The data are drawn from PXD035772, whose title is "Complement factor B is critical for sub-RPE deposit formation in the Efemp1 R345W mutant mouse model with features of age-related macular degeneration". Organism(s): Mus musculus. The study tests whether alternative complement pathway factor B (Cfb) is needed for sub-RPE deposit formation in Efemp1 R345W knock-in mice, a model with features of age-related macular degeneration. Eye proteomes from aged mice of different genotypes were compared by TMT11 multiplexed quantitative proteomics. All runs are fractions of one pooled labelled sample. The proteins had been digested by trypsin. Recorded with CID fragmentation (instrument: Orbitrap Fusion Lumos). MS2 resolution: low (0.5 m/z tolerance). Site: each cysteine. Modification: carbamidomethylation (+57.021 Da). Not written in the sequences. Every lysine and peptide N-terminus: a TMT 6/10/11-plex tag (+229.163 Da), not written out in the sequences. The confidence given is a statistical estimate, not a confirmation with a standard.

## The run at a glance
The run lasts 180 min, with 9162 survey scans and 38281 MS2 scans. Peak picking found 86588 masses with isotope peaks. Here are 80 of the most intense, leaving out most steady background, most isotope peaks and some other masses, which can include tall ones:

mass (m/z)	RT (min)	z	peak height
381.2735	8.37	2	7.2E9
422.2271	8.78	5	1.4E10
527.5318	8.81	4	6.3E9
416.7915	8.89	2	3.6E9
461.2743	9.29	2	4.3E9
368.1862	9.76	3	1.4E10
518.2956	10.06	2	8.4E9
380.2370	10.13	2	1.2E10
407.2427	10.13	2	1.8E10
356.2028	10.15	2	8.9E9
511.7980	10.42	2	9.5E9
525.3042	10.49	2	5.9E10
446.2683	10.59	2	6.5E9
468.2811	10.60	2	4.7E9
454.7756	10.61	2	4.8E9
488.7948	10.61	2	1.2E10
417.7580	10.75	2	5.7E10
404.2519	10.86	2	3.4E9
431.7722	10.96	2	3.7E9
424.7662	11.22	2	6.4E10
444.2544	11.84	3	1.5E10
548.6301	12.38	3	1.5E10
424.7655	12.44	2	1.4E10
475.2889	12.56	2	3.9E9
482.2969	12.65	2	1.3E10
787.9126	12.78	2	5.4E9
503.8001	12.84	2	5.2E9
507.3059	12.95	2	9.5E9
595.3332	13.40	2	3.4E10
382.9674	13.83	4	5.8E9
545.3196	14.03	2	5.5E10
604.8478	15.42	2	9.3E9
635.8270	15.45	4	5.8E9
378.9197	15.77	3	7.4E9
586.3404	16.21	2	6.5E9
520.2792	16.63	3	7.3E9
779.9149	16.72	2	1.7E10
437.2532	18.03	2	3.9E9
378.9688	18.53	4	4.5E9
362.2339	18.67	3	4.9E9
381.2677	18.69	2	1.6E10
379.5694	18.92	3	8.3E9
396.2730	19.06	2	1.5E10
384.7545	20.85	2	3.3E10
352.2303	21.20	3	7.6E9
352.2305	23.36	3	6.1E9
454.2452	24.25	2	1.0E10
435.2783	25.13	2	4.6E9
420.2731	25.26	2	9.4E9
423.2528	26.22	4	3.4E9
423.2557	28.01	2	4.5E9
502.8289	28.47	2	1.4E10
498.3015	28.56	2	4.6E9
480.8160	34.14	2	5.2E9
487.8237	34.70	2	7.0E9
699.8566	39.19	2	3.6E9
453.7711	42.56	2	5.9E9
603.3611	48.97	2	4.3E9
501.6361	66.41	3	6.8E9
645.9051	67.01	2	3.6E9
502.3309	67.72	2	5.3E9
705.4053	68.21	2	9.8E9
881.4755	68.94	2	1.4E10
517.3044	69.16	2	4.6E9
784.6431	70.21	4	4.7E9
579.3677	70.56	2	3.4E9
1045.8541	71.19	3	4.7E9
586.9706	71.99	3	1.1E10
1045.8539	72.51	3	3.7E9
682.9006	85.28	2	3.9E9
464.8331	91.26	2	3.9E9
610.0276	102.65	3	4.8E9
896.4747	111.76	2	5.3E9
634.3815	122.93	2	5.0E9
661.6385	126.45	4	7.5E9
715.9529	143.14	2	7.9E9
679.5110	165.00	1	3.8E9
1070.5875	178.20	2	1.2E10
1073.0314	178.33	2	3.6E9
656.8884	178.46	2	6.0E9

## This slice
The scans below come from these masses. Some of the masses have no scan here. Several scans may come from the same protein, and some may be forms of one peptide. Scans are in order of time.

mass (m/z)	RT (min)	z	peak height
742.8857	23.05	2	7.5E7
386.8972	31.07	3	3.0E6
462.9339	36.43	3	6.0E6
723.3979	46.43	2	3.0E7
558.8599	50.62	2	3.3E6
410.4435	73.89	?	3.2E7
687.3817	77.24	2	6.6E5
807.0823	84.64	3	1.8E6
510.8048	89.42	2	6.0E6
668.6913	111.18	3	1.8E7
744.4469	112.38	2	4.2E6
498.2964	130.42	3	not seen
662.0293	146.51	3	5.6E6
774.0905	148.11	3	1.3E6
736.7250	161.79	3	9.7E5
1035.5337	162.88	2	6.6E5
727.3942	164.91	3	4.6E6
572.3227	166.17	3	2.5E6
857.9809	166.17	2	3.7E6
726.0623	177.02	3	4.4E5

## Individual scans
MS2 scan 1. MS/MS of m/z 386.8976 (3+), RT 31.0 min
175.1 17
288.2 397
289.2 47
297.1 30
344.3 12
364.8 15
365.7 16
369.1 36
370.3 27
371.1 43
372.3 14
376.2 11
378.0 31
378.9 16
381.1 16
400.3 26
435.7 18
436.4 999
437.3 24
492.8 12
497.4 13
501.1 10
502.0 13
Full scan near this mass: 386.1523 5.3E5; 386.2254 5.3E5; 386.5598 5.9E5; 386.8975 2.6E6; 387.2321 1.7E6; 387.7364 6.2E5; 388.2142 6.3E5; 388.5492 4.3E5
Match: RQLEDIR (fairly high, 95%)
Protein: Opticin (Optc, Q920A0)
Annotated peaks: y2 288.2, b5 2+ 436.4

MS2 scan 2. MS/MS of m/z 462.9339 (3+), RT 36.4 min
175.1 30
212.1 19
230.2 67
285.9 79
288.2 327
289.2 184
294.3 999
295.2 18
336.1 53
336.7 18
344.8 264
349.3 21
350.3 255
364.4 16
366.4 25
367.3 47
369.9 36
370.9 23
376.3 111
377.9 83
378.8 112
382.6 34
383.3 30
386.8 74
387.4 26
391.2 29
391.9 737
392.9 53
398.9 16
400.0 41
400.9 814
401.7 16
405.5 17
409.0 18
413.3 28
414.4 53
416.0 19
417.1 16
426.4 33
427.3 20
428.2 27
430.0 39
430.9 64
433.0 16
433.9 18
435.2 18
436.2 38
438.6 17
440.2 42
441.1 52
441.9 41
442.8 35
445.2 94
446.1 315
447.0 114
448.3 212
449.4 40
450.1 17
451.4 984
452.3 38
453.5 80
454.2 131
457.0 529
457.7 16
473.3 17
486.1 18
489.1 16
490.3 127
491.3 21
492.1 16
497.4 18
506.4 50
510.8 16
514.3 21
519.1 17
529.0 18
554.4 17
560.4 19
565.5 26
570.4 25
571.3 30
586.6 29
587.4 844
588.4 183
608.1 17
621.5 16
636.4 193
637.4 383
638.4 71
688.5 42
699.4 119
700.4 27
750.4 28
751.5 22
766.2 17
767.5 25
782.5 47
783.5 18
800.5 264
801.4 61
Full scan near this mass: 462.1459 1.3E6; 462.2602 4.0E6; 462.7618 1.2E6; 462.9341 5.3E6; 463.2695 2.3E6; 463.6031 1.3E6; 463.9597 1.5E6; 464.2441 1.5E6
Match: HFGQTPNK (high, 99%)
Protein: Regulation of nuclear pre-mRNA domain-containing protein 2 (Rprd2, Q6NXI6)
Annotated peaks: y3 2+ 294.3, y4 2+ 344.8, b4 2+ 350.3, b1 367.3, y1 376.3, b5-H2O 2+ 391.9, b5 2+ 400.9, prec-H2O 3+ 457.0, y2 490.3, y2 M+1 491.3, b2 514.3, y3-NH3 570.4, b3 571.3, y3 587.4, y3 M+1 588.4, y4 688.5, b4 699.4, b4 M+1 700.4, b5-H2O 782.5, b5-H2O M+1 783.5, b5 800.5, b5 M+1 801.4

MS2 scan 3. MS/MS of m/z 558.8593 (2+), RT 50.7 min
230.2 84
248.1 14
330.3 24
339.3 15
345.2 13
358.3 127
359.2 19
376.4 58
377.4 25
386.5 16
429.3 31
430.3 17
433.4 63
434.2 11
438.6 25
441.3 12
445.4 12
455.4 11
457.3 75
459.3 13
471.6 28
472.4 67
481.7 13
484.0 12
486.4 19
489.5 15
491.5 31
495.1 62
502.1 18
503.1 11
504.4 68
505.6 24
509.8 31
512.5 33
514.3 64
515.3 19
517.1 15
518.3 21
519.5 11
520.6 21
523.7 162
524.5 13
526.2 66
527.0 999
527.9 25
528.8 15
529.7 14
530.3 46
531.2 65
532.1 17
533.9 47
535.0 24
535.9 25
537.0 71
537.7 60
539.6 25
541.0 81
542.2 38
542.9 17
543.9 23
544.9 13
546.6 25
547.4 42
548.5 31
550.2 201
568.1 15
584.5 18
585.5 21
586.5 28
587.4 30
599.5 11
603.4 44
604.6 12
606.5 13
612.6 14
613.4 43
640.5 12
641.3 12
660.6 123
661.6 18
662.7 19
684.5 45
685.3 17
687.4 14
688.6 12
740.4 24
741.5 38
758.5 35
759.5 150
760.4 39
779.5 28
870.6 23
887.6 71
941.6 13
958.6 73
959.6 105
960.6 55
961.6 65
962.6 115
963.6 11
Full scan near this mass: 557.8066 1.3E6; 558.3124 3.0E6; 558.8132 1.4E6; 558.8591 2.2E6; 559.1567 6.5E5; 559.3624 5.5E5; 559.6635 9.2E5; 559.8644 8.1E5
Match: QVGVAGK (high, 98%)
Protein: Iron-responsive element-binding protein 2 (Ireb2, Q811J3)
Annotated peaks: a1 330.3, b1 358.3, b1 M+1 359.2, y1 376.4, a2 429.3, y2 433.4, y2 M+1 434.2, b2 457.3, y3 504.4, b3 514.3, b3 M+1 515.3, prec-H2O 2+ 550.2, y4-NH3 586.5, y4 603.4, y4 M+1 604.6, b4 613.4, y5 660.6, y5 M+1 661.6, b5 684.5, b6 741.5, y6 759.5, y6 M+1 760.4

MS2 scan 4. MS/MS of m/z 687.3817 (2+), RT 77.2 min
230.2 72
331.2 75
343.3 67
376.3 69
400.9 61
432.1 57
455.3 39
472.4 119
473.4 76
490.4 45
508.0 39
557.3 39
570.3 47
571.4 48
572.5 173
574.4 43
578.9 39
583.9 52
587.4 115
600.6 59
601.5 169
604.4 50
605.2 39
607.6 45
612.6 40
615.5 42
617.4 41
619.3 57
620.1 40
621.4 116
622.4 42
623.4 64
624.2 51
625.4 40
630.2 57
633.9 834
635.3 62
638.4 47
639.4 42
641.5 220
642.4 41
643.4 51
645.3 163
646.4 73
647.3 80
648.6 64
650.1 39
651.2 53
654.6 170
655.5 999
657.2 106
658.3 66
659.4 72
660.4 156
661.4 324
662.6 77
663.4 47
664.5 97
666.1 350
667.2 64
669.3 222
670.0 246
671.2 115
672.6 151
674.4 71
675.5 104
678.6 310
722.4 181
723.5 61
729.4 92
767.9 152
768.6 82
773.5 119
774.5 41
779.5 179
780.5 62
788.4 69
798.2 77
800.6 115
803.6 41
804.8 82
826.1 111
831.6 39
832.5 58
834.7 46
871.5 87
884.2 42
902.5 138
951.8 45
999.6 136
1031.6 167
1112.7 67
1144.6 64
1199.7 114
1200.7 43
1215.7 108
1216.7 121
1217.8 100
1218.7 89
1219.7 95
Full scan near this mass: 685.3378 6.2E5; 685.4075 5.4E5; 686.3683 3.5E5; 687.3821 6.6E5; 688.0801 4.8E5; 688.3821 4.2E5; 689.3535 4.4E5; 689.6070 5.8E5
Match: LEEQAAQLSR (fairly high, 90%)
Protein: E3 ubiquitin-protein ligase TRIM41 (Trim41, Q5NCC3)
Annotated peaks: b1 343.3, b2 472.4, y5 574.4, b3 601.5, y6 645.3, y6 M+1 646.4, prec-H2O 2+ 678.6, b4 729.4, y7 773.5, y7 M+1 774.5, b5 800.6, b6 871.5, y8 902.5, b7 999.6, y9 1031.6, b8 1112.7, b9 1199.7, b9 M+1 1200.7

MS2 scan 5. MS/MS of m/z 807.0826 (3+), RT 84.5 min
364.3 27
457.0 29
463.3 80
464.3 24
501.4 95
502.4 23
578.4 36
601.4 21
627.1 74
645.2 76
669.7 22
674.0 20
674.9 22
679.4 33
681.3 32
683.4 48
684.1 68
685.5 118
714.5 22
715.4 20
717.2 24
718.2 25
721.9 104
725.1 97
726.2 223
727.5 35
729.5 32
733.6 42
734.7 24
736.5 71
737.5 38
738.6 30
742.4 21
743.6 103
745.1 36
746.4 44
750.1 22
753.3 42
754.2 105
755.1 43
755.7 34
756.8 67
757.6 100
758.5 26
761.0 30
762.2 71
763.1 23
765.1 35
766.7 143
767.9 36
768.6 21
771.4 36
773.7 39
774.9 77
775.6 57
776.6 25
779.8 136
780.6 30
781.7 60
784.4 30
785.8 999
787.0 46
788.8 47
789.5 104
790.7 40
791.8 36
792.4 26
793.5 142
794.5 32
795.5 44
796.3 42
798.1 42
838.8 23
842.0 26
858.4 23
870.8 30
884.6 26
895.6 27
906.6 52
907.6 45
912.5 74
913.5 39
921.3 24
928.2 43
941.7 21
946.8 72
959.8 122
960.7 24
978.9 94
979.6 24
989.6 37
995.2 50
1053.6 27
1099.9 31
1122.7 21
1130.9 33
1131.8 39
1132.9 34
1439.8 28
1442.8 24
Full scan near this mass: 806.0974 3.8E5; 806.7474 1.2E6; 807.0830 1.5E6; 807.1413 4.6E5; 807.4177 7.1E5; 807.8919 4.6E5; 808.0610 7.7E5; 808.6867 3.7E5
Match: unidentified

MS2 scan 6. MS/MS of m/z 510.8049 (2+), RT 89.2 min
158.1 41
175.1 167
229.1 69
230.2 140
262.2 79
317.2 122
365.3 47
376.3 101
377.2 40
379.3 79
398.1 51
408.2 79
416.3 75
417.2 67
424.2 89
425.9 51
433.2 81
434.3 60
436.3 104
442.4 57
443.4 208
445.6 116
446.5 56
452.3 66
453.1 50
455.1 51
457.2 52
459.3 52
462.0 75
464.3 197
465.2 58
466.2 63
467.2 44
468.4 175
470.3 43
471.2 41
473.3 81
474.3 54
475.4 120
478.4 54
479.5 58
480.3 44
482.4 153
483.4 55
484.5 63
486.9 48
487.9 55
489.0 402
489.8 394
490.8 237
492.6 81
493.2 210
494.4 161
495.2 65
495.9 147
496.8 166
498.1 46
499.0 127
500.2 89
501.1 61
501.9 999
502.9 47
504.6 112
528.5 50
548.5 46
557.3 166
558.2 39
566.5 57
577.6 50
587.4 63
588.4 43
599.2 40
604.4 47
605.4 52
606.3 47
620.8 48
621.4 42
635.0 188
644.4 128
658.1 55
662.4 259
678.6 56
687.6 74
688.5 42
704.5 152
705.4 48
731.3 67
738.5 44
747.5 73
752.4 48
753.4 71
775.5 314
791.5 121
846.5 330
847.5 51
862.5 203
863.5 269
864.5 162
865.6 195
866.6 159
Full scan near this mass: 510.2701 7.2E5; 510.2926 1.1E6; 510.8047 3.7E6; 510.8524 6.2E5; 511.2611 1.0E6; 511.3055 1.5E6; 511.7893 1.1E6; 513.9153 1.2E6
Match: SFPTIAR (fairly high, 95%)
Protein: Protein virilizer homolog (Virma, A2AIV2)
Annotated peaks: y1 175.1, y2-NH3 229.1, b1 317.2, a2 436.3, y4-H2O 442.4, b2 464.3, b2 M+1 465.2, prec-H2O 2+ 501.9, y5 557.3, y5 M+1 558.2, b4-H2O 644.4, b4 662.4, y6 704.5, y6 M+1 705.4, b5 775.5, b6 846.5, b6 M+1 847.5

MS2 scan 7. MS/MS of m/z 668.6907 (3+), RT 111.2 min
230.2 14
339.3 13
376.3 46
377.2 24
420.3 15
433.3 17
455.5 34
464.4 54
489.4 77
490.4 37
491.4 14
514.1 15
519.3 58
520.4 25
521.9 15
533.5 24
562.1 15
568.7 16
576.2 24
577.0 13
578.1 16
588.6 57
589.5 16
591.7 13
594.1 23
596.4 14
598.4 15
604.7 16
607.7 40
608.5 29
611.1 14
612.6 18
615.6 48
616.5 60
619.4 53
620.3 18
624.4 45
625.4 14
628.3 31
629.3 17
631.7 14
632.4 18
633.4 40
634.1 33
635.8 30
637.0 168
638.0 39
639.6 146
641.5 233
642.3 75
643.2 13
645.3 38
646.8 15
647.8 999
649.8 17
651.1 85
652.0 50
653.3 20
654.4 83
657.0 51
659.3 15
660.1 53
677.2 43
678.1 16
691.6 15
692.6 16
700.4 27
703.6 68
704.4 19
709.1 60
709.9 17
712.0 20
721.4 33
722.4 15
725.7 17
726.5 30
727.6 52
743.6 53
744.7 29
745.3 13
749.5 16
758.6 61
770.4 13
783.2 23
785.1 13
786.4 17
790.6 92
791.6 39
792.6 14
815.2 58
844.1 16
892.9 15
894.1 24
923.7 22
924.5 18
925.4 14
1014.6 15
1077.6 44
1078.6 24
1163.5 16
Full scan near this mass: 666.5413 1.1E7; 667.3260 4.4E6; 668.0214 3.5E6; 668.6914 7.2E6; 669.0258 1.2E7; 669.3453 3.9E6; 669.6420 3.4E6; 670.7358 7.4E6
Match: W(kyn)VPQM(ox)ADHSDVLK (fairly high, 85%); else W(kyn)VP(ox)QMADHSDVLK (very low, 5%)
Localization is not certain.
Protein: Hydroxymethylglutaryl-CoA lyase, mitochondrial (Hmgcl, P38060)
Annotated peaks under the best match: y1 376.3, y6 2+ 464.4, y2 489.4, b2 519.3, b2 M+1 520.4, y3 588.6, y3 M+1 589.5, b3 616.5, b9 2+ 651.1, y4 703.6, b10 2+ 709.1, b4-H2O 726.5, y11 2+ 743.6, b11 2+ 758.6, y5 790.6, y5 M+1 791.6, b7 1077.6, b7 M+1 1078.6

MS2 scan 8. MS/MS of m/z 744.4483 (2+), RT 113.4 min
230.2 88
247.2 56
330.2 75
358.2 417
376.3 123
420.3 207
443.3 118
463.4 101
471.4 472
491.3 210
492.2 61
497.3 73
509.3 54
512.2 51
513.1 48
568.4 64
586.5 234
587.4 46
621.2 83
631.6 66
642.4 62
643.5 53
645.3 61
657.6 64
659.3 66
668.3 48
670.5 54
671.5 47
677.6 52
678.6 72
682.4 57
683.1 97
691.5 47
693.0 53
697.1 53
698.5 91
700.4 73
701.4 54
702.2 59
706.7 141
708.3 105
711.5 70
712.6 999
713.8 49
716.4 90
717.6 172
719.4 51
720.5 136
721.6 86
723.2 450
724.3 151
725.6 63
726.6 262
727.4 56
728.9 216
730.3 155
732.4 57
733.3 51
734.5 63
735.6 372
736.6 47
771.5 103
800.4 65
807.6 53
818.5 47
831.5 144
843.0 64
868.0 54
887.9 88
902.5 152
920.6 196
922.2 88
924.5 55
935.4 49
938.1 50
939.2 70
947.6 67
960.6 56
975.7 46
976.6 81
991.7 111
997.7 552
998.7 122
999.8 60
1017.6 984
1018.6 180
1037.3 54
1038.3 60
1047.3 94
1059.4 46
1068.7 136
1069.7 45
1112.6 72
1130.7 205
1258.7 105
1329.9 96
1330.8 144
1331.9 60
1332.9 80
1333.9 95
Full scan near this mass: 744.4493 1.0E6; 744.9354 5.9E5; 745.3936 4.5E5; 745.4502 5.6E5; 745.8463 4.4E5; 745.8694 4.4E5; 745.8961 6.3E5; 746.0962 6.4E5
Match: QLPPAALAPGAPR (fairly high, 95%)
Protein: Constitutive coactivator of PPAR-gamma-like protein 2 (Fam120c, Q8C3F2)
Annotated peaks: a1 330.2, b1 358.2, a2 443.3, b2 471.4, y5 497.3, y11 2+ 509.3, b5-NH3 719.4, prec-H2O 2+ 735.6, b6 807.6, y10 or b7 920.6, b8 991.7, y11 1017.6, y11 M+1 1018.6, y12 1130.7

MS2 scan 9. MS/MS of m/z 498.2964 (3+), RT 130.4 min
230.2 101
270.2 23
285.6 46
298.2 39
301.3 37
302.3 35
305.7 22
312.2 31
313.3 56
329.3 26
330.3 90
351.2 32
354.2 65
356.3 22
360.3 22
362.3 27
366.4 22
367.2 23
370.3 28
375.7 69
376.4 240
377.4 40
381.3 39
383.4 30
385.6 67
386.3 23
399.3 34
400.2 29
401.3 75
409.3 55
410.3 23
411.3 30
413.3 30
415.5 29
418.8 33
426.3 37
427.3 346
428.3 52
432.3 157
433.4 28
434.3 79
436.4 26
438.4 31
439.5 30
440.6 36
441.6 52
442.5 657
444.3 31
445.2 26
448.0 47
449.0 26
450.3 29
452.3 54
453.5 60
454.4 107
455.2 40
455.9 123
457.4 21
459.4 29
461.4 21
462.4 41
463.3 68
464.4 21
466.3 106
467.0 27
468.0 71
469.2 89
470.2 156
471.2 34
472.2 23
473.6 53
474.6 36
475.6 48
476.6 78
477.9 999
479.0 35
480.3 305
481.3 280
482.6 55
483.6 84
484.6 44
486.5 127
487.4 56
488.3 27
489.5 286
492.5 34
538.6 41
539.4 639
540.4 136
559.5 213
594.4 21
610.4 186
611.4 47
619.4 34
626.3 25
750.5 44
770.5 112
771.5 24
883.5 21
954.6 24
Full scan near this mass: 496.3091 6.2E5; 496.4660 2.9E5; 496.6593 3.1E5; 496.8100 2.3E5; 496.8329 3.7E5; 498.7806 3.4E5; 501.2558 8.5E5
Match: SELPNLAYK (high, 98%)
Protein: Palmitoyl-protein thioesterase ABHD10, mitochondrial (Abhd10, Q6PE15)
Annotated peaks: y1 376.4, y1 M+1 377.4, b6 2+ 442.5, b7 2+ 477.9, y2 539.4, y2 M+1 540.4, b8 2+ or b3 559.5, y3 610.4, y3 M+1 611.4, b5 770.5, b5 M+1 771.5, b6 883.5, b7 954.6

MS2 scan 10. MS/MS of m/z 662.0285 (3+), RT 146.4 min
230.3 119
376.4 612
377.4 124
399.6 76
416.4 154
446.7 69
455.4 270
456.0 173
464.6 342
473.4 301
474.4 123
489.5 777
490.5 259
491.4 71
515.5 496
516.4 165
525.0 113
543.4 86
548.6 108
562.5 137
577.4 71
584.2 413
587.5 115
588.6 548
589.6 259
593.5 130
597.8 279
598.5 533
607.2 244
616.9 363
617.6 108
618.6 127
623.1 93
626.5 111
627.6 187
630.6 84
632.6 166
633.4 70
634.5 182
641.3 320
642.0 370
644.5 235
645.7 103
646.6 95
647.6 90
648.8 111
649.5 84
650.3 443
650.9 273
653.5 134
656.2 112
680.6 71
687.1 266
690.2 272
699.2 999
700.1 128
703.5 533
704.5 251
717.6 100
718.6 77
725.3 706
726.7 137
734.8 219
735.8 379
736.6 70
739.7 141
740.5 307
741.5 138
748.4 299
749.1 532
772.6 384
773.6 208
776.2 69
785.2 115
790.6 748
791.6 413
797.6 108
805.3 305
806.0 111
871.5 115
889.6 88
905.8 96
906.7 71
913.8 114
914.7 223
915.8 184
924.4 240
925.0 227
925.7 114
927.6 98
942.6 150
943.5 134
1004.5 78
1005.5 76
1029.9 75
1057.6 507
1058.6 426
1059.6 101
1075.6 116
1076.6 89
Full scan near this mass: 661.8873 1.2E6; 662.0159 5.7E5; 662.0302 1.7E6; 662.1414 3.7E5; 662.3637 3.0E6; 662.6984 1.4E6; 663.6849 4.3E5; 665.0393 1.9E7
Relative to scan 7, the neutral mass is about 19.99 Da lighter. The peaks in common include scan 7's y1, y2, y3, y4, y5 and y6 2+. Moved by the same mass, divided by the ion's charge: that scan's b7 to 1057.6, b9 2+ to 641.3, b10 2+ to 699.2, b11 2+ to 748.4.
Match: WVPQMADHSDVLK (high, 99%)
Protein: Hydroxymethylglutaryl-CoA lyase, mitochondrial (Hmgcl, P38060)
Annotated peaks: y1 376.4, y1 M+1 377.4, b1 416.4, y6 2+ 464.6, y2 489.5, y2 M+1 490.5, b2 515.5, b2 M+1 516.4, y3 588.6, y3 M+1 589.6, b8 2+ 597.8, y9 2+ 623.1, b9 2+ 641.3, prec-H2O 3+ 656.2, y10 2+ 687.1, b10 2+ 699.2, y4 703.5, y4 M+1 704.5, y11 2+ 735.8, b4 740.5, b4 M+1 741.5, b11 2+ 748.4, y12-H2O 2+ 776.2, y12 2+ 785.2, y5 790.6, y5 M+1 791.6, b12 2+ 805.3, b5 871.5, y6 927.6, b6 942.6, b7 1057.6, b7 M+1 1058.6

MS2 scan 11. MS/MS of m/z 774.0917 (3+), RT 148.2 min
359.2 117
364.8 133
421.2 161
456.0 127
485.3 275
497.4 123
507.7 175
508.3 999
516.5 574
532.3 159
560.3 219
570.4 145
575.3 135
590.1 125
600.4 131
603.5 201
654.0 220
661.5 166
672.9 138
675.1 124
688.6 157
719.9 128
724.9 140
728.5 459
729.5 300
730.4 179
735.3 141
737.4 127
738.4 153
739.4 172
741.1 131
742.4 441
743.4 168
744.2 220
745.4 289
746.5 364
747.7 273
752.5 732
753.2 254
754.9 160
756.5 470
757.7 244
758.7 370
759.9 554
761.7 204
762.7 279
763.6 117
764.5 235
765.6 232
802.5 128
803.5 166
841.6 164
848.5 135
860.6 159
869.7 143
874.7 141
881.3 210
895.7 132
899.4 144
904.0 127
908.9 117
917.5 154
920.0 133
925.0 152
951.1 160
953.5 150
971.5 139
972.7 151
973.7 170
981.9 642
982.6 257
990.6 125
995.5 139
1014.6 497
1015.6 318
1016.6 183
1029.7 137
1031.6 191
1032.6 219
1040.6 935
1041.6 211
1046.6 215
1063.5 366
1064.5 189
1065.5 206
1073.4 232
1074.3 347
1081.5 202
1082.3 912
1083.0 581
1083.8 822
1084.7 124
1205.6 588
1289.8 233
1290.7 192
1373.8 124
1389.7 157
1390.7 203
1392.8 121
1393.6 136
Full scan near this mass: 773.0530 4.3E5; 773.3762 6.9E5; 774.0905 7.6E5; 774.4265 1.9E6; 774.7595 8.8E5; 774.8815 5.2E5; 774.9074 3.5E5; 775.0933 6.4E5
Match: EGGSPALSTLFPPPRAPGSPR (high, 99%)
Protein: Solute carrier family 12 member 9 (Slc12a9, Q99MR3)
Annotated peaks: y3 or b1 359.2, y10 2+ 516.5, b4 560.3, y11 2+ 590.1, b6 728.5, b13 2+ 742.4, y9-NH3 917.5, y19 2+ or b17 2+ 953.5, y20 2+ or b18 2+ 981.9, b9 1029.7, y10 1031.6, b11 1289.8, b11 M+1 1290.7, y13 1392.8

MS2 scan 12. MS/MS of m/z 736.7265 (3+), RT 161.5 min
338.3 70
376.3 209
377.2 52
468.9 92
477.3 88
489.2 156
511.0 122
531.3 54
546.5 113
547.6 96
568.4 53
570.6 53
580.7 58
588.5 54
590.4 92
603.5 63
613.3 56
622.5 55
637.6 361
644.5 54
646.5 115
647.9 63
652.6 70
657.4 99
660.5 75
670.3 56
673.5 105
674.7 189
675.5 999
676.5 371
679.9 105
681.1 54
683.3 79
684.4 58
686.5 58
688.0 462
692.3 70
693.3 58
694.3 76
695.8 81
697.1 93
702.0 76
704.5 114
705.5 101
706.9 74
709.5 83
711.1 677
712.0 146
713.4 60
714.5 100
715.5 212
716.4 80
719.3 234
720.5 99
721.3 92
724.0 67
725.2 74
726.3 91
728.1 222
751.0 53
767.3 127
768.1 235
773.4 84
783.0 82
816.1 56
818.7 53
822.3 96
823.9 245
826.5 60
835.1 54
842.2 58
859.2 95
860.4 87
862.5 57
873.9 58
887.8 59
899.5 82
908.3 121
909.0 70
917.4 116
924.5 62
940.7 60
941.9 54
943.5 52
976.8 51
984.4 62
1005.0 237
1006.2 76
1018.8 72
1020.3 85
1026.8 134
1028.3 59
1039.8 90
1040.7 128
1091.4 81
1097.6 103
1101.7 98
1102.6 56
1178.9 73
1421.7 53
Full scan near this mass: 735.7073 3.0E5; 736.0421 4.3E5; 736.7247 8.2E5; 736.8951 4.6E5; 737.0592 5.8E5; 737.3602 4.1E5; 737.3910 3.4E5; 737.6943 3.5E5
Match: AEPM(ox)QW(diox)ASLELPTTK (low, 60%); else AEP(ox)MQW(diox)ASLELPTTK (very low, 25%)
Localization is not certain.
Protein: Cysteine and histidine-rich domain-containing protein 1 (Chordc1, Q9D1P4)
Annotated peaks under the best match: y1 376.3, y1 M+1 377.2, y2 477.3, b7 2+ 546.5, b9-H2O 2+ 637.6, b9 2+ 646.5, y4 675.5, y4 M+1 676.5, b10 2+ 711.1, y11 2+ 768.1, b12 2+ 816.1, y6-H2O 899.5, y6 or b14 2+ 917.4, b6 1020.3, b7 1091.4

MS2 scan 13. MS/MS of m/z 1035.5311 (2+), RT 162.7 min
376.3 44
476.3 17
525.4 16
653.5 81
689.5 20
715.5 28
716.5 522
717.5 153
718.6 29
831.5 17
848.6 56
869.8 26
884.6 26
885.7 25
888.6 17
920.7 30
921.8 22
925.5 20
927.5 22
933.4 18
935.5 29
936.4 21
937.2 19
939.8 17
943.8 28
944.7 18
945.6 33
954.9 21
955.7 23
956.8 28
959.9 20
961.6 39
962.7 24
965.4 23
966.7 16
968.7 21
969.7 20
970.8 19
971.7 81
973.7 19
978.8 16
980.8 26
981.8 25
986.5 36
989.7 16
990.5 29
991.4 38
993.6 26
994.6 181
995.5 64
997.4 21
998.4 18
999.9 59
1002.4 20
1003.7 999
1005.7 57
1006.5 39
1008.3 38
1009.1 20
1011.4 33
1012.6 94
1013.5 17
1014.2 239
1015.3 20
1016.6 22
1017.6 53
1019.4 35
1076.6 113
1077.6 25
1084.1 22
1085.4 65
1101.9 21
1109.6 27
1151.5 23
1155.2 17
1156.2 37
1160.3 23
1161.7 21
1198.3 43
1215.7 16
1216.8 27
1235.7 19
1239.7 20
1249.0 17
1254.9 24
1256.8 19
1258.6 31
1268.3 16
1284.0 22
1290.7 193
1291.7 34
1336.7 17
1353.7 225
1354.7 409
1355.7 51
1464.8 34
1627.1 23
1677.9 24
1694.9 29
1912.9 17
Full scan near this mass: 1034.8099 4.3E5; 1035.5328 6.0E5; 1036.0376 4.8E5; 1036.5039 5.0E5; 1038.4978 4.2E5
Match: VM(ox)LQPFDYDPNEK (high, 99%)
Protein: Vesicle-associated membrane protein-associated protein A (Vapa, Q9WV55) (or a close relative)
Annotated peaks: y1 376.3, b2 476.3, a4 689.5, y4 716.5, b4 717.5, b4 M+1 718.6, y5 831.5, b6 961.6, b6 M+1 962.7, y6 994.6, y6 M+1 995.5, b7 1076.6, b7 M+1 1077.6, y7 1109.6, b8 1239.7, y9 1353.7, b9 1354.7, b9 M+1 1355.7, y10-NH3 1464.8, b12 1694.9

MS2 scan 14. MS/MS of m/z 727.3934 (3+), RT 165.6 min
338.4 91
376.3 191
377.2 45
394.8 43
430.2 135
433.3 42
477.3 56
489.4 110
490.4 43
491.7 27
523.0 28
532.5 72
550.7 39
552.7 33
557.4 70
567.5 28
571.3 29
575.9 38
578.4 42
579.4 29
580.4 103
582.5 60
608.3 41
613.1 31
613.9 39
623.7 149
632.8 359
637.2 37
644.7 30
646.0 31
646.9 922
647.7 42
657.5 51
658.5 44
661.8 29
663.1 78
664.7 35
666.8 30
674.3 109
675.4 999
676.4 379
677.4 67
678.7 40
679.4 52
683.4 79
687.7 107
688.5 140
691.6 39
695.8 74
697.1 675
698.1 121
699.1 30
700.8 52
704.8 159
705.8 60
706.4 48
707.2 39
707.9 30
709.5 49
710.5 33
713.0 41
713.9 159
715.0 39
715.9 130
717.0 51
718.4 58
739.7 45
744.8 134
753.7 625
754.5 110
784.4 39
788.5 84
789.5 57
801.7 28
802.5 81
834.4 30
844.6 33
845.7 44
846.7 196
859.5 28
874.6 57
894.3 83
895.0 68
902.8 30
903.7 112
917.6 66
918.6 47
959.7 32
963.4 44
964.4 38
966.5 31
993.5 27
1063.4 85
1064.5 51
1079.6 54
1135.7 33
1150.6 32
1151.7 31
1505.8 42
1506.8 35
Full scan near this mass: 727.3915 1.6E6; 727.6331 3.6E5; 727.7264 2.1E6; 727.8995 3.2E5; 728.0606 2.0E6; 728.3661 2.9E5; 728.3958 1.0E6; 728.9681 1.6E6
Match: AEPM(ox)QW(kyn)ASLELPTTK (low, 60%); else AEP(ox)MQW(kyn)ASLELPTTK (very low, 30%)
Localization is not certain.
Protein: Cysteine and histidine-rich domain-containing protein 1 (Chordc1, Q9D1P4)
Annotated peaks under the best match: y4 2+ 338.4, y1 376.3, y1 M+1 377.2, b2 430.2, y2 477.3, y3 578.4, b9 2+ 632.8, b4 674.3, y4 675.4, y4 M+1 676.4, b10 2+ 697.1, b11 2+ or y11 2+ 753.7, y5 788.5, y6 917.6, y6 M+1 918.6, b7 1063.4, b7 M+1 1064.5, b8 1150.6, b11 1505.8

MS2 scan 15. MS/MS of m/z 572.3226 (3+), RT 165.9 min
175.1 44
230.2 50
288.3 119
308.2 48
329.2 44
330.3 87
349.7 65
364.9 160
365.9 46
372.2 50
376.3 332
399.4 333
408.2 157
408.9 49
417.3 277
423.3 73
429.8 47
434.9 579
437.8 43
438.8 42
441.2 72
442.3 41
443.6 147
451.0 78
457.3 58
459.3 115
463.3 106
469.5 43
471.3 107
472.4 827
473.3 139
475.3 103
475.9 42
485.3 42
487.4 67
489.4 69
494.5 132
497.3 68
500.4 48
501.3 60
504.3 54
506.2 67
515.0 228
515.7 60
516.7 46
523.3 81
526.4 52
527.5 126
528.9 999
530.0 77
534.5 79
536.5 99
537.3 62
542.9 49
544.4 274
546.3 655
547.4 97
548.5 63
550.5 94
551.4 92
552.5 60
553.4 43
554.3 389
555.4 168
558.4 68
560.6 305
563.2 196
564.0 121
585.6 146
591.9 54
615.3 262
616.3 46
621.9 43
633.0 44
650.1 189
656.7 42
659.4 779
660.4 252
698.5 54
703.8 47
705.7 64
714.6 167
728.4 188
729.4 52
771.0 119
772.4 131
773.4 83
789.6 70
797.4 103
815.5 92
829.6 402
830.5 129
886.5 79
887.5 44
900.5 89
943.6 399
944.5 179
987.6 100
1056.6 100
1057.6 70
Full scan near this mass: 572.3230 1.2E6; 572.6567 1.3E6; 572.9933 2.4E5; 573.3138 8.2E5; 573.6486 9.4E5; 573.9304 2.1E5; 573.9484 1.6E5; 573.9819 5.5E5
Match: EQQLSAGIIEELR (high, 99%)
Protein: Sushi repeat-containing protein SRPX2 (Srpx2, Q8R054)
Annotated peaks: y1 175.1, y2 288.3, y5 2+ 330.3, y3 417.3, b6-H2O 2+ 434.9, a2 459.3, b7-H2O 2+ 463.3, b7 2+ 472.4, b2 487.4, y9 2+ 494.5, b8 2+ 528.9, y4 546.3, y4 M+1 547.4, b9 2+ 585.6, b3 or y11 2+ 615.3, b10 2+ 650.1, y5 659.4, y5 M+1 660.4, b11 2+ 714.6, b4 728.4, b4 M+1 729.4, b12 2+ 771.0, y6 772.4, y6 M+1 773.4, b5-H2O 797.4, b5 815.5, y7 829.6, y7 M+1 830.5, b6 886.5, b6 M+1 887.5, y8 900.5, b7 943.6, b7 M+1 944.5, y9 987.6, b8 1056.6, b8 M+1 1057.6

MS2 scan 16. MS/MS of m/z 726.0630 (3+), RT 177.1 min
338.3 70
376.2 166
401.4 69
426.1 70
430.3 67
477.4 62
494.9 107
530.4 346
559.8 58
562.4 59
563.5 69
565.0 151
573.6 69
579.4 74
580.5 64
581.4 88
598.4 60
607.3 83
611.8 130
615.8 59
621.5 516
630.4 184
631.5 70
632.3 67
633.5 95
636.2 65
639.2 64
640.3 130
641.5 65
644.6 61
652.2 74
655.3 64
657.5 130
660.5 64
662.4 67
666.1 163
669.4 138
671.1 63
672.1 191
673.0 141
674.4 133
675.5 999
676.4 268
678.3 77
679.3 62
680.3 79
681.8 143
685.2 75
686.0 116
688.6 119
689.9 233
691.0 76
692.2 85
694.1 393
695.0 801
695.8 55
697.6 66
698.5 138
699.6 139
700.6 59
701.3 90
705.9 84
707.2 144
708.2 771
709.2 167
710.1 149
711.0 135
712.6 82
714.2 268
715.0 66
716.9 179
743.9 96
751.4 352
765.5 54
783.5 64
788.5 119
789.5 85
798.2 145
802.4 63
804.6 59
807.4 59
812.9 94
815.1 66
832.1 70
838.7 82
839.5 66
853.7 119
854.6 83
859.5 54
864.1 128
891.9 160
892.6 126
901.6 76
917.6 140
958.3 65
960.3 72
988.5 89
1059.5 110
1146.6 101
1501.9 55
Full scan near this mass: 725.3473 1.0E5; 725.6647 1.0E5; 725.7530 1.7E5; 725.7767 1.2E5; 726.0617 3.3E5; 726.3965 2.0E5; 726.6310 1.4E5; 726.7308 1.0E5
Match: AEPM(ox)QWASLELPTTK (high, 98%)
Protein: Cysteine and histidine-rich domain-containing protein 1 (Chordc1, Q9D1P4)
Annotated peaks: y1 376.2, b2 430.3, y2 477.4, b7 2+ 530.4, b8-H2O 2+ 565.0, b9-H2O 2+ 621.5, b9 2+ 630.4, y4-H2O 657.5, b4 674.4, y4 675.5, y4 M+1 676.4, b10-H2O 2+ 686.0, b10 2+ 695.0, b11 2+ 751.4, y5 788.5, b5 802.4, b14-H2O 2+ 891.9, y6 917.6, b6 988.5, b7 1059.5, b8 1146.6, b11 1501.9

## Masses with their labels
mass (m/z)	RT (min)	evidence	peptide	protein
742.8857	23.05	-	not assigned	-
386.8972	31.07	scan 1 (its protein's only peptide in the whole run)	RQLEDIR	Optc (rests on one peptide)
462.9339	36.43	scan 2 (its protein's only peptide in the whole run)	HFGQTPNK	Rprd2 (rests on one peptide)
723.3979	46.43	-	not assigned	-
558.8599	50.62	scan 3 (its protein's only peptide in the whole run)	QVGVAGK	Ireb2 (rests on one peptide)
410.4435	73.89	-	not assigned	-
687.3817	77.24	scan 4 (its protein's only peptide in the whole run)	LEEQAAQLSR	Trim41 (rests on one peptide)
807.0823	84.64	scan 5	not assigned	-
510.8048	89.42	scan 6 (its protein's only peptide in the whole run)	SFPTIAR	Virma (rests on one peptide)
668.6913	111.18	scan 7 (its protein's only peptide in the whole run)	W(kyn)VPQM(ox)ADHSDVLK (site uncertain)	Hmgcl (rests on one peptide)
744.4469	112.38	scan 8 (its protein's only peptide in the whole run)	QLPPAALAPGAPR	Fam120c (rests on one peptide)
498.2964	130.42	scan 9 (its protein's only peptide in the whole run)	SELPNLAYK	Abhd10 (rests on one peptide)
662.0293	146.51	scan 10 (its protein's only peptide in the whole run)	WVPQMADHSDVLK	Hmgcl (rests on one peptide)
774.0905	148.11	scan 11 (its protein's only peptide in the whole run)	EGGSPALSTLFPPPRAPGSPR	Slc12a9 (rests on one peptide)
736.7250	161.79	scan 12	AEPM(ox)QW(diox)ASLELPTTK (site uncertain)	Chordc1
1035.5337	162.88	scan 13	VM(ox)LQPFDYDPNEK	Vapa (or a close relative)
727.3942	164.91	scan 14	AEPM(ox)QW(kyn)ASLELPTTK (site uncertain)	Chordc1
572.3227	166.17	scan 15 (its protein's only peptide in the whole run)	EQQLSAGIIEELR	Srpx2 (rests on one peptide)
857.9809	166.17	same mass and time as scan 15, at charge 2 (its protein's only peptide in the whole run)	EQQLSAGIIEELR	Srpx2 (rests on one peptide)
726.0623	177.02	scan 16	AEPM(ox)QWASLELPTTK	Chordc1